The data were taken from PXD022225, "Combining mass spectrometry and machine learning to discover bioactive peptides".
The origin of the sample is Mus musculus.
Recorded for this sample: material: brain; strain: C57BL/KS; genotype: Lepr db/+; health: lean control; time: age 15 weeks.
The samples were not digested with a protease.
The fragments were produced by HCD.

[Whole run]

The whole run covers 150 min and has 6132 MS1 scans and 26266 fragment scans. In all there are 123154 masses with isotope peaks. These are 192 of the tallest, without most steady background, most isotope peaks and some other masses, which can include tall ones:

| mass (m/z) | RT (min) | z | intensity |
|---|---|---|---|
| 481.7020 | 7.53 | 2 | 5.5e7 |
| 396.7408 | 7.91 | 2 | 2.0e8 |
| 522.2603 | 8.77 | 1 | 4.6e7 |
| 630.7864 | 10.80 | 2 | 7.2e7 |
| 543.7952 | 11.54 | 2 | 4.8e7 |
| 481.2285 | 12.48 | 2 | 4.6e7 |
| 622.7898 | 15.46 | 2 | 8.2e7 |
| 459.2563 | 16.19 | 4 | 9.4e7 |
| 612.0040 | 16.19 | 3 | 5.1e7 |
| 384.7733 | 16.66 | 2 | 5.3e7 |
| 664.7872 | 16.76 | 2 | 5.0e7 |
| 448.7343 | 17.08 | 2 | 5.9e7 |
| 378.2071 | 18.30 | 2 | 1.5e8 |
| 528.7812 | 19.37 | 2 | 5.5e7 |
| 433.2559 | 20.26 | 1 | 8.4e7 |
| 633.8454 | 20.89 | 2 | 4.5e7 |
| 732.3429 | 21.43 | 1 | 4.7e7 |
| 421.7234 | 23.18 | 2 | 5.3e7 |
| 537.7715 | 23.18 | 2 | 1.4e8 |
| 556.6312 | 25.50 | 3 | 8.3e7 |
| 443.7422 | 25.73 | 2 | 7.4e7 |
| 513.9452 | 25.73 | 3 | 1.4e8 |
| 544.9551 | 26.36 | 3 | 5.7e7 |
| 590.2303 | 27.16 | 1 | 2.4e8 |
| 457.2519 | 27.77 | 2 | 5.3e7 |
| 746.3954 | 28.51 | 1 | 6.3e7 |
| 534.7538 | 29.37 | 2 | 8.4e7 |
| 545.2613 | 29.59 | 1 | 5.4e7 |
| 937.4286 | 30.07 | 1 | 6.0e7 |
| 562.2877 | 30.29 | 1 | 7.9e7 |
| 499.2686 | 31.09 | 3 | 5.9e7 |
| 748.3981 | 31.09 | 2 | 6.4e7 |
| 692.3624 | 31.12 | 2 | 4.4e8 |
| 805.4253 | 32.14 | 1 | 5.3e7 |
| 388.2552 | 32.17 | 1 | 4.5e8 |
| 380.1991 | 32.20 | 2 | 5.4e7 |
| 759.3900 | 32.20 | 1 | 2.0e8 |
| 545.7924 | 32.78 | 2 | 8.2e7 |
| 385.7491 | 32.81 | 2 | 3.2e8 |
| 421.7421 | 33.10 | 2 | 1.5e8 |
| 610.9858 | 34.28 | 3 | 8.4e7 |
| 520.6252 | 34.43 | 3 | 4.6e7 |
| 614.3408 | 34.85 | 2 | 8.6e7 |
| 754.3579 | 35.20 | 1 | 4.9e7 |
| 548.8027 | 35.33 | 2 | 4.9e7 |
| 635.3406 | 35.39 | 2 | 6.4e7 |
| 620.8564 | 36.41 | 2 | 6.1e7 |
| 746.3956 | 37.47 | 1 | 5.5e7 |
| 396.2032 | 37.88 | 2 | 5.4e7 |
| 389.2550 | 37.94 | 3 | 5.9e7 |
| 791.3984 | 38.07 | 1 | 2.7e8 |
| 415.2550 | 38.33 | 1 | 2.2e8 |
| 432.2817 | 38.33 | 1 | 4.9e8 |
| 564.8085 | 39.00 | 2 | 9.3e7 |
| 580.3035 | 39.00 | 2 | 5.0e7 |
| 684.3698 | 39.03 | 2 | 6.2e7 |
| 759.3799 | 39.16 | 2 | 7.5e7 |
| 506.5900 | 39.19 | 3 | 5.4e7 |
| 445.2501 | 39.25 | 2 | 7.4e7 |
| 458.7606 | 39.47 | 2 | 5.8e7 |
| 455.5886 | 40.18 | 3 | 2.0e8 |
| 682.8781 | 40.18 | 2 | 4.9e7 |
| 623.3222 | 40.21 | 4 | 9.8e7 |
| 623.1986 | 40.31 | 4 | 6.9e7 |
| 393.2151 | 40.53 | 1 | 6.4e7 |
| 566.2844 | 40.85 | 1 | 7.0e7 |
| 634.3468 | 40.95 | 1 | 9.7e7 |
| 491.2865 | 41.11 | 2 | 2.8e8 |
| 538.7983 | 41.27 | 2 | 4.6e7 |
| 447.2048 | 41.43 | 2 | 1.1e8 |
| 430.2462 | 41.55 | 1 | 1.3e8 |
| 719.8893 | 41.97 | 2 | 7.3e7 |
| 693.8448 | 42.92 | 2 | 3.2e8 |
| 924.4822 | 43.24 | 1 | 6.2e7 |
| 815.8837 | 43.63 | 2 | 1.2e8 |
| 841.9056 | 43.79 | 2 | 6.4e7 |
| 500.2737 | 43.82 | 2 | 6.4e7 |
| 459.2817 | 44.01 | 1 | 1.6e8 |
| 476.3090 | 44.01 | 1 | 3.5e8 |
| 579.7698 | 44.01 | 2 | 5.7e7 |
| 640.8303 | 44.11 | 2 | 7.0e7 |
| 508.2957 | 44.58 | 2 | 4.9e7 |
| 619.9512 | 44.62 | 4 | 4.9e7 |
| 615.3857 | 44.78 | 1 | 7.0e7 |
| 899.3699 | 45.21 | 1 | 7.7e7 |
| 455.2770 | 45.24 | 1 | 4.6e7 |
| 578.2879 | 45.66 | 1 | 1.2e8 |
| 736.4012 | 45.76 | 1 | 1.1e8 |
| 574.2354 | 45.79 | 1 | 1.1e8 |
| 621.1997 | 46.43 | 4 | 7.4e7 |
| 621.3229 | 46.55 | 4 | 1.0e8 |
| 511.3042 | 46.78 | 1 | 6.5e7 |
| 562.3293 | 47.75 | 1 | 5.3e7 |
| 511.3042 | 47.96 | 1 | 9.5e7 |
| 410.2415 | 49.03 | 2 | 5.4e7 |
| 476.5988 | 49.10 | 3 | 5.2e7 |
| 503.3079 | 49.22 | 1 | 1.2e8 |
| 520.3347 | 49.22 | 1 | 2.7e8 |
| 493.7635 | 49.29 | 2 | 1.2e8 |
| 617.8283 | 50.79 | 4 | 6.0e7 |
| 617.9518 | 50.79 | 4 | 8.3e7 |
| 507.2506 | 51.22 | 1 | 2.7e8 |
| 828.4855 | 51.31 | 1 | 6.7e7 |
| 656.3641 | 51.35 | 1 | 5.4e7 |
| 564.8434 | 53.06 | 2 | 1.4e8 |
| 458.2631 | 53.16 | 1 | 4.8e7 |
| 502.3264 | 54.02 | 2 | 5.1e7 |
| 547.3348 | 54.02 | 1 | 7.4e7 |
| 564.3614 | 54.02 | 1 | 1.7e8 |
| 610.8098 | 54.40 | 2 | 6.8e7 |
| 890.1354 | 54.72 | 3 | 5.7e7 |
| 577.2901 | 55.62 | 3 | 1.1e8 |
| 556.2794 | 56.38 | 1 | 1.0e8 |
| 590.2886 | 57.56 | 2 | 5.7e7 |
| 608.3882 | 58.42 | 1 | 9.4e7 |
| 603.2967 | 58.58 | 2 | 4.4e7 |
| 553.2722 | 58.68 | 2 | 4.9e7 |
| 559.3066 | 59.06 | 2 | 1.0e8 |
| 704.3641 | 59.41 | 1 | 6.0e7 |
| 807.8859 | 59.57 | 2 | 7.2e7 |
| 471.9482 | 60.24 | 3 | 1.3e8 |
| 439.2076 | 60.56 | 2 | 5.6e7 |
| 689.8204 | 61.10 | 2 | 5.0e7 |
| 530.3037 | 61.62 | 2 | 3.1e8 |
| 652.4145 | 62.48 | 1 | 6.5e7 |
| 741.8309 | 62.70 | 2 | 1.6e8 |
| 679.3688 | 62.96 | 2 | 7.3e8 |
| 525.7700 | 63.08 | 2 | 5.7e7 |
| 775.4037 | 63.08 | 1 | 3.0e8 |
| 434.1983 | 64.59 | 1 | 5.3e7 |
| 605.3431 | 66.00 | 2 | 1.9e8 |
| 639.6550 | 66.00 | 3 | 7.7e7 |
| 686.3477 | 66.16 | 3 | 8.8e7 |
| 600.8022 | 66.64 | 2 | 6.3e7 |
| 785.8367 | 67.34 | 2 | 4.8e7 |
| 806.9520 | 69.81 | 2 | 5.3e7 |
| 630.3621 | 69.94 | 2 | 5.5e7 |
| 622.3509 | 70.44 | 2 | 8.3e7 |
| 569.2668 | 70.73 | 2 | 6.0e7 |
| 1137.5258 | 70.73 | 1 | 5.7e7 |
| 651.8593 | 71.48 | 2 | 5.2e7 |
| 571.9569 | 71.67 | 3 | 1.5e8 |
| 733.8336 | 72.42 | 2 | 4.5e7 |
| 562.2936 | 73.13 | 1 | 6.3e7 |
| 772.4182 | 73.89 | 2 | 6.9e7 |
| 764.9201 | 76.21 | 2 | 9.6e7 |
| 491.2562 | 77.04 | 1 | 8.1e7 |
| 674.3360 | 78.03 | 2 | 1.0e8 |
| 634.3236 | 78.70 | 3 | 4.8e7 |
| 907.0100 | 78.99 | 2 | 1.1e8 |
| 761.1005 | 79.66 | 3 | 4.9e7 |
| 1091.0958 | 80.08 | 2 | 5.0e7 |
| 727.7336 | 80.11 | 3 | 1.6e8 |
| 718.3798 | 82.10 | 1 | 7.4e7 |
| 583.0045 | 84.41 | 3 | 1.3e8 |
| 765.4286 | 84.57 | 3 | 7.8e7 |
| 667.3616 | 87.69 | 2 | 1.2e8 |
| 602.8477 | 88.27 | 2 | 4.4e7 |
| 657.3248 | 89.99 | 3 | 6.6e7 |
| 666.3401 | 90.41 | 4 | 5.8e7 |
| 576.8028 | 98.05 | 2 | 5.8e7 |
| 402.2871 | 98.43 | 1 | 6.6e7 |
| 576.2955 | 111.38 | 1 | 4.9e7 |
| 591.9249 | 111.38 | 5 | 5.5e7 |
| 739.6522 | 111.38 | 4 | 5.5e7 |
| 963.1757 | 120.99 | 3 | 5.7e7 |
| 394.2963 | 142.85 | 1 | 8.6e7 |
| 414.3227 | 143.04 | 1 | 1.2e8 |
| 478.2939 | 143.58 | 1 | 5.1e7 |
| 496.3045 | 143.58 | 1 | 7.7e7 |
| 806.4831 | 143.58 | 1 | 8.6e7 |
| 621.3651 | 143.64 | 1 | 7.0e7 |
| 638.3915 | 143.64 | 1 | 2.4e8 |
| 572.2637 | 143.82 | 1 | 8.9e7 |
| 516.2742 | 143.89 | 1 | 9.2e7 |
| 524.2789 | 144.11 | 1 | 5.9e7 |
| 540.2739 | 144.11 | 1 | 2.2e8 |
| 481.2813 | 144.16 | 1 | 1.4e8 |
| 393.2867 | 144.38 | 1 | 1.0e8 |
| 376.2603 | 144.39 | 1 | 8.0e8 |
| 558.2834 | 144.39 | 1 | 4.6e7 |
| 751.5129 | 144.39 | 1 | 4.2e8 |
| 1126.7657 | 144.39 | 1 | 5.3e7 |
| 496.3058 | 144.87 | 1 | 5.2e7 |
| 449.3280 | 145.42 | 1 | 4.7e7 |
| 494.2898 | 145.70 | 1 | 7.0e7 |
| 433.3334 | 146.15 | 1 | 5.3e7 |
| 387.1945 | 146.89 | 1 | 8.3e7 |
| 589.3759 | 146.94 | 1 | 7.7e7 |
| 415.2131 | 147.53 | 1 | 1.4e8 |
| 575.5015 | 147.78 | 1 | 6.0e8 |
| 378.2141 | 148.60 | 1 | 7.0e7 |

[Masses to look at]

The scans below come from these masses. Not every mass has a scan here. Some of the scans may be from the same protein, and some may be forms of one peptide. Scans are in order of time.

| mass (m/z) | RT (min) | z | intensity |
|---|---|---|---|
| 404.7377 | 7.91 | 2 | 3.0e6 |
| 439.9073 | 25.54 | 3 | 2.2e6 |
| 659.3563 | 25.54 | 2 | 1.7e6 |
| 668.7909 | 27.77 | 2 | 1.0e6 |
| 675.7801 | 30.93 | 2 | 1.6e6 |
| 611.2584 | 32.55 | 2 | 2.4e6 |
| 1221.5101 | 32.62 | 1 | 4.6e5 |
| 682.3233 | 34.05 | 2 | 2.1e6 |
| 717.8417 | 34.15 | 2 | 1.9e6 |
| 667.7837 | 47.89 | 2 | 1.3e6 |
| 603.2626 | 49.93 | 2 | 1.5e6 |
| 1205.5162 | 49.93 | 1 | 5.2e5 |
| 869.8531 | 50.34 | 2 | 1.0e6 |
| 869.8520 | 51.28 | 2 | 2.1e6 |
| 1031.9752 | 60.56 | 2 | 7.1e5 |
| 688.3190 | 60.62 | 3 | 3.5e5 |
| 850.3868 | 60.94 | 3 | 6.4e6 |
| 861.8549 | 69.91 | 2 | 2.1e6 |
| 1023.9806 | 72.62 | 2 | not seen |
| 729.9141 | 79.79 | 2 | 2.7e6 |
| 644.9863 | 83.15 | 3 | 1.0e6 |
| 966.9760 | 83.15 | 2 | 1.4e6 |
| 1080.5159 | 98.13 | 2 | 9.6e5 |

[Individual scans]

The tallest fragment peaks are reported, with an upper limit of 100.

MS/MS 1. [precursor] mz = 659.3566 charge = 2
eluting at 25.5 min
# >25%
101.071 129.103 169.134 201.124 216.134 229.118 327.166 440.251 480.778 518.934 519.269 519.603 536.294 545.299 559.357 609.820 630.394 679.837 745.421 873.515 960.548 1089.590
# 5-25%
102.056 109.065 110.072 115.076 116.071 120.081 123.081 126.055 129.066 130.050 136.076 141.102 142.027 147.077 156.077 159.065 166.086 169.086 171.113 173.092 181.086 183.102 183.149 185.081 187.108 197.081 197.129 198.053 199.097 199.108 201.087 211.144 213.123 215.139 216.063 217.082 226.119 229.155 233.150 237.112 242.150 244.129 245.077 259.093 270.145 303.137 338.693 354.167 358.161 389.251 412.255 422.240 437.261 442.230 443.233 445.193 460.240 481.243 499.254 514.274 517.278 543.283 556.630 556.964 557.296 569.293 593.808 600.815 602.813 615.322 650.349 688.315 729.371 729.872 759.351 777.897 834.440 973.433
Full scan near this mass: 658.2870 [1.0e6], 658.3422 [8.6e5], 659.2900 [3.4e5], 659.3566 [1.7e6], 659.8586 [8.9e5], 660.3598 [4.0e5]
Fragment assignments: 233.15 is y2; 389.25 is y3; 559.36 is y5; 630.39 is y6; 745.42 is y7; 873.52 is y8; 437.26 is y8++; 960.55 is y9; 480.78 is y9++; 1089.59 is y10; 545.30 is y10++; 609.82 is y11++; 229.12 is b2; 358.16 is b3; 445.19 is b4; 688.32 is b6; 759.35 is b7; 543.28 is b10++; 593.81 is b11++; 215.14 is y2-H2O; 536.29 is y10-H2O++; 600.82 is y11-H2O++; 201.12 is a2; 650.35 is p-H2O++; 242.15 is int. AGI; 102.06 is immonium E
What it could be: {"VEESKDAGIRTL": "firm, 99%"}
From: Synaptosomal-associated protein 25 (Snap25, P60879)

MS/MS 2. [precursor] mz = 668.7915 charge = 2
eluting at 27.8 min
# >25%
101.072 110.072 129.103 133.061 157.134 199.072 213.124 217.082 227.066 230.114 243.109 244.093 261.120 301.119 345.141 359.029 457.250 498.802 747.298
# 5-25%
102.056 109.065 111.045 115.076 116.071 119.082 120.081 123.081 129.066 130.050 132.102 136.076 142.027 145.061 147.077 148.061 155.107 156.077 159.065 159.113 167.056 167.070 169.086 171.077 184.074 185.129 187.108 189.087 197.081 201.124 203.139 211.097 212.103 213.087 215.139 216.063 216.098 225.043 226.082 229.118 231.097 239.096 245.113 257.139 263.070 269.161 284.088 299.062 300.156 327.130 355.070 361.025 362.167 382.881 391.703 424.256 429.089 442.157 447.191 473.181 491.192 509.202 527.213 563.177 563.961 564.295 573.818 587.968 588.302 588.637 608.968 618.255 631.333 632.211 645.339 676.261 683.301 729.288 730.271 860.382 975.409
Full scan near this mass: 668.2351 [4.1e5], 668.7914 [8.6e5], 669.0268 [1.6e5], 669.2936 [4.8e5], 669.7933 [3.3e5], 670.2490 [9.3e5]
Fragment assignments: 133.06 is y1; 261.12 is y2; 362.17 is y3; 185.13 is b2; 300.16 is b3; 447.19 is b4; 618.26 is b6; 747.30 is b7; 860.38 is b8; 975.41 is b9; 243.11 is y2-H2O; 244.09 is y2-NH3; 345.14 is y3-NH3; 683.30 is b7-CH4SO; 729.29 is b7-H2O; 730.27 is b7-NH3; 157.13 is a2; 101.07 is immonium Q; 102.06 is immonium E
What it could be: {"ALDM[Oxidation]GNEIDTQN": "firm, 99%"}
From: Synaptosomal-associated protein 25 (Snap25, P60879)

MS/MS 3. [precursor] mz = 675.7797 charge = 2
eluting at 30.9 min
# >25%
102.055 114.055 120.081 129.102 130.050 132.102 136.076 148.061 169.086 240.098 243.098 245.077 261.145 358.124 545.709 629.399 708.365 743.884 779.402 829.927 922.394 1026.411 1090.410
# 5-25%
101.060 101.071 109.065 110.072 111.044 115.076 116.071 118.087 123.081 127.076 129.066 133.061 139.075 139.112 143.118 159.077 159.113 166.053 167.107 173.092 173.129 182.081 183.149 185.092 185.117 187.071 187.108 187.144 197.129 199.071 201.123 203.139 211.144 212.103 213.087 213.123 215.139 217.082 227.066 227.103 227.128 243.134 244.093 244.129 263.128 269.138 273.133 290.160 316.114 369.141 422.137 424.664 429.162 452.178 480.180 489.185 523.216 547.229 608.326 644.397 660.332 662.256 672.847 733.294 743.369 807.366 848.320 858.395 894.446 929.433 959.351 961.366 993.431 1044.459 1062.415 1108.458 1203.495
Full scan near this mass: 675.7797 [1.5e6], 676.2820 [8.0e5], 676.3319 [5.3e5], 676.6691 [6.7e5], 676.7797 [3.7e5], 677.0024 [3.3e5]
Fragment assignments: 148.06 is y1; 261.15 is y2; 660.33 is y5; 807.37 is y6; 922.39 is y7; 993.43 is y8; 1108.46 is y9; 114.06 is b1; 243.10 is b2; 358.12 is b3; 429.16 is b4; 961.37 is b8; 1090.41 is b9; 545.71 is b9++; 1203.50 is b10; 130.05 is y1-H2O; 243.13 is y2-H2O; 743.37 is y6-CH4SO; 858.40 is y7-CH4SO; 929.43 is y8-CH4SO; 1044.46 is y9-CH4SO; 1026.41 is b9-CH4SO; 1062.42 is a9; 316.11 is int. EDA; 547.23 is int. M[Oxidation]RNE; 102.06 is immonium E
What it could be: {"[Acetyl]-AEDADM[Oxidation]RNELE": "firm, 99%"}
From: Synaptosomal-associated protein 25 (Snap25, P60879)

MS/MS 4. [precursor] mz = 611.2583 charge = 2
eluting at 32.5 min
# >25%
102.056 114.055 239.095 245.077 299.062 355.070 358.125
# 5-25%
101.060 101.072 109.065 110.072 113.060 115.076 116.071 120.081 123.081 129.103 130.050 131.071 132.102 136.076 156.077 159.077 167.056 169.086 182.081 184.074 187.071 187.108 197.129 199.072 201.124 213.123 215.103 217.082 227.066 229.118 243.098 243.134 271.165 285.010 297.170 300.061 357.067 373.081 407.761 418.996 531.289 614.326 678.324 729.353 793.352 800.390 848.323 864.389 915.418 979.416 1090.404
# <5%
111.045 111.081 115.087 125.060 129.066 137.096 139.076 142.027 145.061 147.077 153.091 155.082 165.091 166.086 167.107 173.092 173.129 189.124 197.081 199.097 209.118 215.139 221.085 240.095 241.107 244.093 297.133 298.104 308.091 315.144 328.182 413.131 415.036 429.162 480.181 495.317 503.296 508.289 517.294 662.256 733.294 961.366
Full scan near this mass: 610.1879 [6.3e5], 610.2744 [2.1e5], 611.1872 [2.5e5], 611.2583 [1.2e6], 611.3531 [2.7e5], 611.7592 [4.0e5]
Against scan 3, this peptide measures about 129.04 Da lighter. The peaks in common include that scan's b1, b2, b3, b4, b8 and b9. Moved by the same mass: that scan's y2 to 132.10 (y1 here), y5 to 531.29 (y4 here), y6 to 678.32 (y5 here), y7 to 793.35 (y6 here), y8 to 864.39 (y7 here).
Fragment assignments: 132.10 is y1; 531.29 is y4; 678.32 is y5; 793.35 is y6; 864.39 is y7; 979.42 is y8; 114.06 is b1; 243.10 is b2; 358.13 is b3; 429.16 is b4; 961.37 is b8; 1090.40 is b9; 243.13 is y2-H2O; 614.33 is y5-CH4SO; 729.35 is y6-CH4SO; 800.39 is y7-CH4SO; 915.42 is y8-CH4SO; 215.10 is a2; 102.06 is immonium E
What it could be: {"[Acetyl]-AEDADM[Oxidation]RNEL": "firm, 99%"}
From: Synaptosomal-associated protein 25 (Snap25, P60879)

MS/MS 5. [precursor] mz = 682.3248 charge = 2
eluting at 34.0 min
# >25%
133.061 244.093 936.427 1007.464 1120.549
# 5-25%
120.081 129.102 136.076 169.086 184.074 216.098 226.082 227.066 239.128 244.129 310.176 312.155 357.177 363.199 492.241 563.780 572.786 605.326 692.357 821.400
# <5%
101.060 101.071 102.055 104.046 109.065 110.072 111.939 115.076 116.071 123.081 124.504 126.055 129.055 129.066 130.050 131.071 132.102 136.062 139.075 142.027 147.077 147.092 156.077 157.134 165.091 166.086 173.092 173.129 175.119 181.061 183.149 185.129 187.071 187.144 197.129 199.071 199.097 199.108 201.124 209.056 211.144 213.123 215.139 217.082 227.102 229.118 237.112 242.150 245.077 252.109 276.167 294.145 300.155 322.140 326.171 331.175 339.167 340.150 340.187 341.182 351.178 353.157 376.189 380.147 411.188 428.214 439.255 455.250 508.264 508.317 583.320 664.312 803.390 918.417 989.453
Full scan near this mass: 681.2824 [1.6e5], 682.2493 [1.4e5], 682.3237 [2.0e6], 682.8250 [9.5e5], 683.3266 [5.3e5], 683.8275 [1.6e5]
Fragment assignments: 175.12 is y1; 276.17 is y2; 363.20 is y3; 492.24 is y4; 605.33 is y5; 692.36 is y6; 821.40 is y7; 936.43 is y8; 1007.46 is y9; 1120.55 is y10; 244.09 is b2; 357.18 is b3; 428.21 is b4; 803.39 is y7-H2O; 918.42 is y8-H2O; 989.45 is y9-H2O; 226.08 is b2-H2O; 227.07 is b2-NH3; 339.17 is b3-H2O; 340.15 is b3-NH3; 411.19 is b4-NH3; 216.10 is a2; 157.13 is int. LA-CO; 173.13 is int. SL-CO; 185.13 is int. LA; 187.07 is int. AD; 199.07 is int. ES-H2O; 201.12 is int. SL; 217.08 is int. ES; 242.15 is int. QL; 245.08 is int. DE; 300.16 is int. LAD; 101.07 is immonium Q; 102.06 is immonium E
What it could be: {"DQLADESLESTR": "firm, 99%"}
From: Synaptosomal-associated protein 25 (Snap25, P60879)

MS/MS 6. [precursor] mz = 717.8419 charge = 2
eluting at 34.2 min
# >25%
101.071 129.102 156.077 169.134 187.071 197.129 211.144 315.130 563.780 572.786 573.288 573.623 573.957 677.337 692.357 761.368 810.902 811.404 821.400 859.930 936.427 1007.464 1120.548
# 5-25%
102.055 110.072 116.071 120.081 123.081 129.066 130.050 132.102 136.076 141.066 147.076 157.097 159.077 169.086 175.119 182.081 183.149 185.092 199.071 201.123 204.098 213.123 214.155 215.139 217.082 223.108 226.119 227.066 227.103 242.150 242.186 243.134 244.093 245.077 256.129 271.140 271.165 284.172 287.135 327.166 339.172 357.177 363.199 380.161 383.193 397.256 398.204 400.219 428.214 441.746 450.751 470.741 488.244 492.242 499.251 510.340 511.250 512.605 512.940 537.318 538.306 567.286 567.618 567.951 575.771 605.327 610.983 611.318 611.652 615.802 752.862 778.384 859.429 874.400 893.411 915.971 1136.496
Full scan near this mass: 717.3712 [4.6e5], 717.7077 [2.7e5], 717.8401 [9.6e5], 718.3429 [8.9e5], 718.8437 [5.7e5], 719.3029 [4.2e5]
Against scan 5, this peptide measures about 71.03 Da heavier. The peaks in common include that scan's y3, y4, y5, y6, y7, y8, y9 and y10. Moved by the same mass: that scan's b2 to 315.13 (b3 here), b3 to 428.21 (b4 here), b4 to 499.25 (b5 here).
Fragment assignments: 175.12 is y1; 363.20 is y3; 492.24 is y4; 605.33 is y5; 692.36 is y6; 821.40 is y7; 936.43 is y8; 1007.46 is y9; 1120.55 is y10; 187.07 is b2; 315.13 is b3; 428.21 is b4; 499.25 is b5; 615.80 is y11-H2O++; 159.08 is a2; 287.14 is a3; 400.22 is a4; 357.18 is int. DQL; 101.07 is immonium Q; 102.06 is immonium E
What it could be: {"ADQLADESLESTR": "firm, 99%"}
From: Synaptosomal-associated protein 25 (Snap25, P60879)

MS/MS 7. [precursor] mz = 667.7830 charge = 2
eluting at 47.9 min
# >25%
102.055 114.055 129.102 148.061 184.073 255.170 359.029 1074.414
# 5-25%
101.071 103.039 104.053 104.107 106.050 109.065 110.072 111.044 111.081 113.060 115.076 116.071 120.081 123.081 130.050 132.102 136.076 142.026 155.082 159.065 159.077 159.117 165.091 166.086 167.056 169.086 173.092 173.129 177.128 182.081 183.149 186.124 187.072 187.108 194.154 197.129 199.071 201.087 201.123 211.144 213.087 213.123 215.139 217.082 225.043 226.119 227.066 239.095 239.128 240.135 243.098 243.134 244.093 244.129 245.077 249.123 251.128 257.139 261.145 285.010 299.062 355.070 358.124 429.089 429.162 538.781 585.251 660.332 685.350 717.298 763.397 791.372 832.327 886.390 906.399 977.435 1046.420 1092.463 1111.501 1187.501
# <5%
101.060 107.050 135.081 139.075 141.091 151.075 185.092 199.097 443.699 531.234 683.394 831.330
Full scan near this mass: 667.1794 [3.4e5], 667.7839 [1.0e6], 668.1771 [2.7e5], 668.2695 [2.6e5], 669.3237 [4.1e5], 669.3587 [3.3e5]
Relative to scan 3, the neutral mass is about 15.99 Da lighter. The peaks in common include scan 3's b1, b2, b3, b4, y1, y2 and y5. Shifted by that mass: that scan's b9 to 1074.41, b10 to 1187.50, y6 to 791.37, y7 to 906.40, y8 to 977.44.
Fragment assignments: 148.06 is y1; 261.15 is y2; 660.33 is y5; 791.37 is y6; 906.40 is y7; 977.44 is y8; 1092.46 is y9; 114.06 is b1; 243.10 is b2; 358.12 is b3; 429.16 is b4; 831.33 is b7; 1074.41 is b9; 1187.50 is b10; 130.05 is y1-H2O; 243.13 is y2-H2O; 585.25 is b10-H2O++; 1046.42 is a9; 531.23 is int. MRNE; 102.06 is immonium E; 104.05 is immonium M
What it could be: {"[Acetyl]-AEDADMRNELE": "firm, 99%"}
From: Synaptosomal-associated protein 25 (Snap25, P60879)

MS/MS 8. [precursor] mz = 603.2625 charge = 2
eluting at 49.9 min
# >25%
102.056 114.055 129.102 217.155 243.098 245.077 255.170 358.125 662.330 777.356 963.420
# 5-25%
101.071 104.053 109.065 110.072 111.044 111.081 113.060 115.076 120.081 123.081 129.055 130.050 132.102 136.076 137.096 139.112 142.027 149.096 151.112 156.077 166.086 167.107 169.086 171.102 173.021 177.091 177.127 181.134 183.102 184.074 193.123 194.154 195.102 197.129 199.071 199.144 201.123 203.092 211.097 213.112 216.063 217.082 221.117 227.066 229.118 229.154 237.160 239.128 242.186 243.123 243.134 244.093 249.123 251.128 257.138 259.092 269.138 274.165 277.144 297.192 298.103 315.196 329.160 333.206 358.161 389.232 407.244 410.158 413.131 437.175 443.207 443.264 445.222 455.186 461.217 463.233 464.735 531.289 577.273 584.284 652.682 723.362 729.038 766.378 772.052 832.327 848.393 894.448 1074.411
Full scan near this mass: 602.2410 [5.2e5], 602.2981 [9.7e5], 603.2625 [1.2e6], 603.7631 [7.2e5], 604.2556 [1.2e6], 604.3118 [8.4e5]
Relative to scan 4, the neutral mass is about 15.99 Da lighter. Shared peaks include scan 4's b1, b2, b3, y1 and y4. Moved by the same mass: scan 4's b9 to 1074.41, y5 to 662.33, y6 to 777.36, y7 to 848.39, y8 to 963.42.
Fragment assignments: 132.10 is y1; 531.29 is y4; 662.33 is y5; 777.36 is y6; 848.39 is y7; 963.42 is y8; 114.06 is b1; 243.10 is b2; 358.13 is b3; 1074.41 is b9; 243.13 is y2-H2O; 358.16 is y3-NH3; 102.06 is immonium E; 104.05 is immonium M
What it could be: {"[Acetyl]-AEDADMRNEL": "firm, 99%"}
From: Synaptosomal-associated protein 25 (Snap25, P60879)

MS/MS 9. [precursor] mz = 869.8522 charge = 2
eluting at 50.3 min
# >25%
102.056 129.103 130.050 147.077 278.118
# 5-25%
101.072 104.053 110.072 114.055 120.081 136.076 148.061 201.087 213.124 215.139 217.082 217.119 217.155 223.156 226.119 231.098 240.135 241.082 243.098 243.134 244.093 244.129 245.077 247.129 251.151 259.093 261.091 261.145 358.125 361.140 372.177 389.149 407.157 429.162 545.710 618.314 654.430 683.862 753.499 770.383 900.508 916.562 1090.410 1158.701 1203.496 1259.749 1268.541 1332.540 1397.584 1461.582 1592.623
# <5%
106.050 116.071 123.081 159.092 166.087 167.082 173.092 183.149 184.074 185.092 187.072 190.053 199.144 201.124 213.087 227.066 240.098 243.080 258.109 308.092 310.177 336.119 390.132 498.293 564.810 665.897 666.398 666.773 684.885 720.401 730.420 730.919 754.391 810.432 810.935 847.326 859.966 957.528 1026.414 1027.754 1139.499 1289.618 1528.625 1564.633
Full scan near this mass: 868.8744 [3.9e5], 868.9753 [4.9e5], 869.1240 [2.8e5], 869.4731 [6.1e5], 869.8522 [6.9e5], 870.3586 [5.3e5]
Relative to scan 3, the neutral mass is about 388.14 Da heavier. Shared peaks include scan 3's b1, b2, b3, b4, b9, b9++ and b10.
Fragment assignments: 147.08 is y1; 278.12 is y2; 407.16 is y3; 114.06 is b1; 243.10 is b2; 358.13 is b3; 429.16 is b4; 847.33 is b7; 1090.41 is b9; 545.71 is b9++; 1203.50 is b10; 1332.54 is b11; 666.77 is b11++; 1461.58 is b12; 1592.62 is b13; 130.05 is y1-NH3; 261.09 is y2-NH3; 389.15 is y3-H2O; 390.13 is y3-NH3; 1026.41 is b9-CH4SO; 1139.50 is b10-CH4SO; 1268.54 is b11-CH4SO; 1397.58 is b12-CH4SO; 1528.63 is b13-CH4SO; 1564.63 is a13; 372.18 is int. ELE; 101.07 is immonium Q; 102.06 is immonium E; 104.05 is immonium M
What it could be: {"[Acetyl]-AEDADM[Oxidation]RNELEEMQ": "firm, 99%"}
From: Synaptosomal-associated protein 25 (Snap25, P60879)

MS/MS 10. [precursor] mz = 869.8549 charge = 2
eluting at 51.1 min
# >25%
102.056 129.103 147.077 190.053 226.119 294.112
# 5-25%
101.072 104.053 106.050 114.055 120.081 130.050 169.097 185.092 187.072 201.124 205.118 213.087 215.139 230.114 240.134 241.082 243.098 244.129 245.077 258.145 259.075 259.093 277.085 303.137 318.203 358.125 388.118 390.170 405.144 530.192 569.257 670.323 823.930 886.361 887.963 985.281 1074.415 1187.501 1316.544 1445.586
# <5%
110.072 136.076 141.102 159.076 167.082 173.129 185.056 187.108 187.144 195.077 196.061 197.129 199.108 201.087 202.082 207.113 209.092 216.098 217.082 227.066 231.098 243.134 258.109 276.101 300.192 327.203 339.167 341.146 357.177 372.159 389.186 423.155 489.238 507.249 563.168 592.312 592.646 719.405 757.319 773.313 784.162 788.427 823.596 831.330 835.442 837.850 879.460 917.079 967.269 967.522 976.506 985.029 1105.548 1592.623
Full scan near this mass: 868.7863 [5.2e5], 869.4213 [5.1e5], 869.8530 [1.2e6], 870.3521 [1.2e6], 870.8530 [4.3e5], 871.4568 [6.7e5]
The same precursor as scan 9. A modification may sit on another residue here, which would move the fragments between the two sites. The peaks in common include that scan's b1, b2, b3, b13 and y1.
Fragment assignments: 147.08 is y1; 294.11 is y2; 423.16 is y3; 114.06 is b1; 243.10 is b2; 358.13 is b3; 831.33 is b7; 1074.42 is b9; 1187.50 is b10; 1316.54 is b11; 1445.59 is b12; 1592.62 is b13; 130.05 is y1-NH3; 230.11 is y2-CH4SO; 276.10 is y2-H2O; 277.09 is y2-NH3; 405.14 is y3-H2O; 837.85 is p-CH4SO++; 339.17 is int. NEL-H2O; 357.18 is int. NEL; 101.07 is immonium Q; 102.06 is immonium E; 104.05 is immonium M
What it could be: {"[Acetyl]-AEDADMRNELEEM[Oxidation]Q": "firm, 99%"}
From: Synaptosomal-associated protein 25 (Snap25, P60879)

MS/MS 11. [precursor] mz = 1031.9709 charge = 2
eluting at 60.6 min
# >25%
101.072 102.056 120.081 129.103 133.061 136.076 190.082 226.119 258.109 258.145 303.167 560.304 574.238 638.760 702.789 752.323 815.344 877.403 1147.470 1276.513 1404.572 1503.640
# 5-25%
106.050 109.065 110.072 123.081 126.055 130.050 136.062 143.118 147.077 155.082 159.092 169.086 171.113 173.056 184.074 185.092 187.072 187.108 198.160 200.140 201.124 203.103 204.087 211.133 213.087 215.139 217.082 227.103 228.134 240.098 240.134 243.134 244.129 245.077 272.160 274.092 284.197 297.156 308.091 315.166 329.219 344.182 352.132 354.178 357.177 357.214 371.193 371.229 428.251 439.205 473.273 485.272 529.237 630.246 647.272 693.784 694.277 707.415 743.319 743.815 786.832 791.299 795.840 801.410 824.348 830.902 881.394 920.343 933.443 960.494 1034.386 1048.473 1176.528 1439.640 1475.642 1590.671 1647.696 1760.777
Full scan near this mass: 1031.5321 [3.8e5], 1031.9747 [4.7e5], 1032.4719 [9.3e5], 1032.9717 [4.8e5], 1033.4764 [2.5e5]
Fragment assignments: 133.06 is y1; 190.08 is y2; 303.17 is y3; 473.27 is y5; 560.30 is y6; 529.24 is b4; 791.30 is b6; 920.34 is b7; 1034.39 is b8; 1147.47 is b9; 574.24 is b9++; 1276.51 is b10; 638.76 is b10++; 1404.57 is b11; 702.79 is b11++; 1503.64 is b12; 752.32 is b12++; 1590.67 is b13; 795.84 is b13++; 1647.70 is b14; 824.35 is b14++; 1760.78 is b15; 173.06 is y2-NH3; 630.25 is b10-NH3++; 693.78 is b11-H2O++; 694.28 is b11-NH3++; 1439.64 is b12-CH4SO; 743.32 is b12-H2O++; 743.82 is b12-NH3++; 786.83 is b13-H2O++; 815.34 is b14-H2O++; 1475.64 is a12; 143.12 is int. GI-CO; 171.11 is int. GI; 187.11 is int. VS; 200.14 is int. NL-CO; 215.14 is int. LE-CO; 217.08 is int. DE-CO; 226.12 is int. VSG-H2O; 228.13 is int. NL; 240.10 is int. EQ-H2O; 240.13 is int. SGI-H2O; 243.13 is int. LE; 244.13 is int. VSG; 245.08 is int. DE; 258.11 is int. EQ; 258.15 is int. SGI; 284.20 is int. GII; 297.16 is int. QVS-H2O; 315.17 is int. QVS; 357.18 is int. ENL; 357.21 is int. VSGI; 371.19 is int. LEQ; 371.23 is int. SGII; 101.07 is immonium Q; 102.06 is immonium E
What it could be: {"RENEM[Oxidation]DENLEQVSGIIGN": "firm, 99%"}
From: Synaptosomal-associated protein 25 (Snap25, P60879)

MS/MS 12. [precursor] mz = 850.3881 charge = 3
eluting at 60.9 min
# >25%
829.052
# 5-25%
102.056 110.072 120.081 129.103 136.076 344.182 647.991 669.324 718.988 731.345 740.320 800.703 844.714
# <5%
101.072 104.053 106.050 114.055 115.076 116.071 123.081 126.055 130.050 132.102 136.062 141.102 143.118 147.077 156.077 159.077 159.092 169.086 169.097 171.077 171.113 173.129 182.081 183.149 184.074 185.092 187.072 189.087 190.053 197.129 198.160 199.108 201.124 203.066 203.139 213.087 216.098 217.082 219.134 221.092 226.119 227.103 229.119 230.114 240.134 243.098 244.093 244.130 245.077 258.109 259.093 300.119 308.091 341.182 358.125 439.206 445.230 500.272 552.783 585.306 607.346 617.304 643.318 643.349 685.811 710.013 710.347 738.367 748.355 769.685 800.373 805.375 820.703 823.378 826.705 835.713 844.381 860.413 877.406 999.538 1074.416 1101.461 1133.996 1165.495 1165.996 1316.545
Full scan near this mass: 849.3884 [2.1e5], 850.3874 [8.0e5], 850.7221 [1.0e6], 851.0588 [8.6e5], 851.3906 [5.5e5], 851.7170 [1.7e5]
Against scan 10, this peptide measures about 810.45 Da heavier. Recurring here: that scan's b1, b2, b3, b9 and b11.
Fragment assignments: 203.14 is y2; 552.78 is y9++; 617.30 is y10++; 738.37 is y12++; 731.35 is y18+++; 769.69 is y19+++; 114.06 is b1; 243.10 is b2; 358.13 is b3; 1074.42 is b9; 1316.55 is b11; 585.31 is y10-CH4SO++; 1101.46 is b18-NH3++; 1165.50 is b19-NH3++; 829.05 is p-CH4SO+++; 844.38 is p-H2O+++; 844.71 is p-NH3+++; 101.07 is immonium Q; 102.06 is immonium E; 104.05 is immonium M; 1166.00 is b19-NH3++ isotope
What it could be: {"[Acetyl]-AEDADMRNELEEM[Oxidation]QRRADQLA": "good, 90%"}
From: Synaptosomal-associated protein 25 (Snap25, P60879)

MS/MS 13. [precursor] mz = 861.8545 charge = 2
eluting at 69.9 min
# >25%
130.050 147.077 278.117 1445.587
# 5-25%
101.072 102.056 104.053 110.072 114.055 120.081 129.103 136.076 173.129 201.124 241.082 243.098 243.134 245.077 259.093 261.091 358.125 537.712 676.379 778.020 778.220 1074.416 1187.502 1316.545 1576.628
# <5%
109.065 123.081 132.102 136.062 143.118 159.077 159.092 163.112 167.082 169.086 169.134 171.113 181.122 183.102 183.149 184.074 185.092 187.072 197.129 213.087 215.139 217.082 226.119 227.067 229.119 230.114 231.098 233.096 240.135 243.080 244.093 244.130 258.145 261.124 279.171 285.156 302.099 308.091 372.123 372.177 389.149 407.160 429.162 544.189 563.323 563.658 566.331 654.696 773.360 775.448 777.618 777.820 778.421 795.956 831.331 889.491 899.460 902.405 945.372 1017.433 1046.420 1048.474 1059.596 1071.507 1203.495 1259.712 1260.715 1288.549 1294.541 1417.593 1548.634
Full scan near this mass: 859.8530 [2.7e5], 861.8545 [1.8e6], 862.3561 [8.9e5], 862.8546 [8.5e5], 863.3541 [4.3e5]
Relative to scan 9, this peptide measures about 16.00 Da lighter. The peaks in common include scan 9's b1, b2, b3, b4, y1, y2 and y3. Shifted by that mass, divided by the ion's charge: that scan's b7 to 831.33, b9 to 1074.42, b9++ to 537.71, b10 to 1187.50, b11 to 1316.55.
Fragment assignments: 147.08 is y1; 278.12 is y2; 407.16 is y3; 1048.47 is y8; 1294.54 is y10; 114.06 is b1; 243.10 is b2; 358.13 is b3; 429.16 is b4; 544.19 is b5; 831.33 is b7; 945.37 is b8; 1074.42 is b9; 537.71 is b9++; 1187.50 is b10; 1316.55 is b11; 1445.59 is b12; 1576.63 is b13; 130.05 is y1-NH3; 261.09 is y2-NH3; 389.15 is y3-H2O; 1046.42 is a9; 1288.55 is a11; 1417.59 is a12; 1548.63 is a13; 159.08 is int. DA-CO; 187.07 is int. DA; 215.14 is int. EL-CO; 217.08 is int. ED-CO; 227.07 is int. ED-H2O; 231.10 is int. EE-CO; 241.08 is int. EE-H2O; 243.13 is int. EL; 244.09 is int. NE; 245.08 is int. ED; 259.09 is int. EE; 302.10 is int. DAD; 372.18 is int. ELE; 101.07 is immonium Q; 102.06 is immonium E; 104.05 is immonium M
What it could be: {"[Acetyl]-AEDADMRNELEEMQ": "firm, 99%"}
From: Synaptosomal-associated protein 25 (Snap25, P60879)

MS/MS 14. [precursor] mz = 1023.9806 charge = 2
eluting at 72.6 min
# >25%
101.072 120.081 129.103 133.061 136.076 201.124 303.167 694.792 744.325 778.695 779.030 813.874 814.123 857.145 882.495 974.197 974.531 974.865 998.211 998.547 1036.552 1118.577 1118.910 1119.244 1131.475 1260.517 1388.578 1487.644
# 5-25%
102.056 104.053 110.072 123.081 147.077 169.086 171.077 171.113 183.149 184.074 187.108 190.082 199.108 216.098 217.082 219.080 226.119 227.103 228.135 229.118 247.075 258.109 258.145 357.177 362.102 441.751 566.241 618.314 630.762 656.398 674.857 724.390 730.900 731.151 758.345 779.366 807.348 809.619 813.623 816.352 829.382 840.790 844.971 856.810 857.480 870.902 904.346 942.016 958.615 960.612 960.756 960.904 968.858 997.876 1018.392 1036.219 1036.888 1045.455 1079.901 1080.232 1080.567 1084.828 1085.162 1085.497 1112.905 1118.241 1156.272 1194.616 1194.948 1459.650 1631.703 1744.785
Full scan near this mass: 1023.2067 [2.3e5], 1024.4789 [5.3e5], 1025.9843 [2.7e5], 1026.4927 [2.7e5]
Compared with scan 11, the neutral mass is about 15.98 Da lighter. The peaks in common include that scan's y1, y2 and y3. Moved by the same mass, divided by the ion's charge: scan 11's b7 to 904.35, b8 to 1018.39, b9 to 1131.48, b9++ to 566.24, b10 to 1260.52.
Fragment assignments: 133.06 is y1; 190.08 is y2; 303.17 is y3; 904.35 is b7; 1018.39 is b8; 1131.48 is b9; 566.24 is b9++; 1260.52 is b10; 630.76 is b10++; 1388.58 is b11; 694.79 is b11++; 1487.64 is b12; 744.33 is b12++; 1631.70 is b14; 816.35 is b14++; 1744.79 is b15; 807.35 is b14-H2O++; 1459.65 is a12; 101.07 is immonium Q; 102.06 is immonium E; 104.05 is immonium M
What it could be: {"RENEMDENLEQVSGIIGN": "firm, 99%"}
From: Synaptosomal-associated protein 25 (Snap25, P60879)

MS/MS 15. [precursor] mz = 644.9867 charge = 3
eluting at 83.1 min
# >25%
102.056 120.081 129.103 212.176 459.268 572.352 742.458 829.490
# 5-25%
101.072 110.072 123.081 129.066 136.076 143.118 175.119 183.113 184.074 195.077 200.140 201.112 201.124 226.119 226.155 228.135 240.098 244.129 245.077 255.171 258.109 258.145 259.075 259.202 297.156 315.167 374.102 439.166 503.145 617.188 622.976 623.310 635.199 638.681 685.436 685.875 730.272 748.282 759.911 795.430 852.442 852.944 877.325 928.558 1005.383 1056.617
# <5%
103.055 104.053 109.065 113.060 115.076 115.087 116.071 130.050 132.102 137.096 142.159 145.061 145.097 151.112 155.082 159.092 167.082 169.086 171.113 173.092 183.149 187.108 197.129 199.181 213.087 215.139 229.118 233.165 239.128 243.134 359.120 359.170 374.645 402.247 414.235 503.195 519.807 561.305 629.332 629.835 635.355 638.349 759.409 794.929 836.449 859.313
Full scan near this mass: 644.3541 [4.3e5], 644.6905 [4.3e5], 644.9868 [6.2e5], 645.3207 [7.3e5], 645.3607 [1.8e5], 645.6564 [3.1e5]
Fragment assignments: 175.12 is y1; 402.25 is y3; 459.27 is y4; 572.35 is y5; 685.44 is y6; 742.46 is y7; 829.49 is y8; 928.56 is y9; 1056.62 is y10; 635.20 is b5; 748.28 is b6; 877.33 is b7; 1005.38 is b8; 519.81 is y10-H2O++; 213.09 is b2-CH4SO; 259.08 is b2-H2O; 374.10 is b3-H2O; 503.15 is b4-H2O; 617.19 is b5-H2O; 730.27 is b6-H2O; 859.31 is b7-H2O; 102.06 is a1; 226.12 is int. VSG-H2O; 244.13 is int. VSG; 258.15 is int. SGI; 297.16 is int. QVS-H2O; 315.17 is int. QVS; 359.12 is int. DEN; 101.07 is immonium Q; 104.05 is immonium M
What it could be: {"EM[Oxidation]DENLEQVSGIIGNLR": "firm, 99%"}
From: Synaptosomal-associated protein 25 (Snap25, P60879)

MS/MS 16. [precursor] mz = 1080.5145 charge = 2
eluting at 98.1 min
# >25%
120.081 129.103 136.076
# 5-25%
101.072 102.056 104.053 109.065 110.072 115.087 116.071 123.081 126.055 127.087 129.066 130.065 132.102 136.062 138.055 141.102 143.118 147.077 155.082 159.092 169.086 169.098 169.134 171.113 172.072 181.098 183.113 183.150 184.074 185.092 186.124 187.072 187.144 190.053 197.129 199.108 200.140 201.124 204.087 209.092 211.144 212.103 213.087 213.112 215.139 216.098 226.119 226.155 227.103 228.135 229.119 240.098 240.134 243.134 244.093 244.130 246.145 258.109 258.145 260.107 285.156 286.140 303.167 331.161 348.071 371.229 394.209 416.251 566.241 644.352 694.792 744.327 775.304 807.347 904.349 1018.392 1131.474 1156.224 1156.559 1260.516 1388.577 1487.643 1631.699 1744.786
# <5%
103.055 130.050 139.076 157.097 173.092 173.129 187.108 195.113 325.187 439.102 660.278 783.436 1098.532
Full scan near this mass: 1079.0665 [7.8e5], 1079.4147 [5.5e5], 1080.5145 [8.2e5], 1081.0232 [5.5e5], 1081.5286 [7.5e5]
Compared with scan 14, this peptide measures about 113.07 Da heavier. Recurring here: scan 14's b9++, b10, b11, b11++, b12, b12++, b14 and b15.
Fragment assignments: 132.10 is y1; 246.15 is y2; 303.17 is y3; 416.25 is y4; 660.28 is b5; 775.30 is b6; 904.35 is b7; 1018.39 is b8; 1131.47 is b9; 566.24 is b9++; 1260.52 is b10; 1388.58 is b11; 694.79 is b11++; 1487.64 is b12; 744.33 is b12++; 1631.70 is b14; 1744.79 is b15; 228.14 is y2-H2O; 229.12 is y2-NH3; 285.16 is y3-H2O; 286.14 is y3-NH3; 807.35 is b14-H2O++; 101.07 is immonium Q; 102.06 is immonium E; 104.05 is immonium M
What it could be: {"RENEMDENLEQVSGIIGNL": "good, 90%"}
From: Synaptosomal-associated protein 25 (Snap25, P60879)

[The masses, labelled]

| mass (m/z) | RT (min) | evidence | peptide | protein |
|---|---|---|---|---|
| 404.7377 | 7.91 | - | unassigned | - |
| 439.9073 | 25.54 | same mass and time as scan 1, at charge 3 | VEESKDAGIRTL | Snap25 |
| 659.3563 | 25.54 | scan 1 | VEESKDAGIRTL | Snap25 |
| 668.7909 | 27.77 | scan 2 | ALDM[Oxidation]GNEIDTQN | Snap25 |
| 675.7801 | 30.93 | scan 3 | [Acetyl]-AEDADM[Oxidation]RNELE | Snap25 |
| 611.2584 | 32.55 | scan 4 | [Acetyl]-AEDADM[Oxidation]RNEL | Snap25 |
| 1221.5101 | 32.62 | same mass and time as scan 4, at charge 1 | [Acetyl]-AEDADM[Oxidation]RNEL | Snap25 |
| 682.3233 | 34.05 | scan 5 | DQLADESLESTR | Snap25 |
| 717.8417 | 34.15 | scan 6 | ADQLADESLESTR | Snap25 |
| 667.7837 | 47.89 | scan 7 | [Acetyl]-AEDADMRNELE | Snap25 |
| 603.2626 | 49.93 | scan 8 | [Acetyl]-AEDADMRNEL | Snap25 |
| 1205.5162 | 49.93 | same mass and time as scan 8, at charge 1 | [Acetyl]-AEDADMRNEL | Snap25 |
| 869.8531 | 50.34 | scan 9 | [Acetyl]-AEDADM[Oxidation]RNELEEMQ | Snap25 |
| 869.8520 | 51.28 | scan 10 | [Acetyl]-AEDADMRNELEEM[Oxidation]Q | Snap25 |
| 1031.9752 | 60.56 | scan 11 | RENEM[Oxidation]DENLEQVSGIIGN | Snap25 |
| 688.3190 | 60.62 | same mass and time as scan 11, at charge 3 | RENEM[Oxidation]DENLEQVSGIIGN | Snap25 |
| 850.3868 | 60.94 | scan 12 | [Acetyl]-AEDADMRNELEEM[Oxidation]QRRADQLA | Snap25 |
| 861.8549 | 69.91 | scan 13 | [Acetyl]-AEDADMRNELEEMQ | Snap25 |
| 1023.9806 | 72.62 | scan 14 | RENEMDENLEQVSGIIGN | Snap25 |
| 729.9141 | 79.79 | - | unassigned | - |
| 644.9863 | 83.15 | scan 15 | EM[Oxidation]DENLEQVSGIIGNLR | Snap25 |
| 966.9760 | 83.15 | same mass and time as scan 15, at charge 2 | EM[Oxidation]DENLEQVSGIIGNLR | Snap25 |
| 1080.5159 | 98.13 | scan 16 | RENEMDENLEQVSGIIGNL | Snap25 |

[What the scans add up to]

- Scans 1, 2, 3, 4, 5, 6, 7, 8, 9, 10, 11, 12, 13, 14, 15 and 16: 11 peptides of Synaptosomal-associated protein 25 (Snap25, P60879). These scans cover residues 2-30, 36-47, 142-161 and 164-175 of its 206 residues.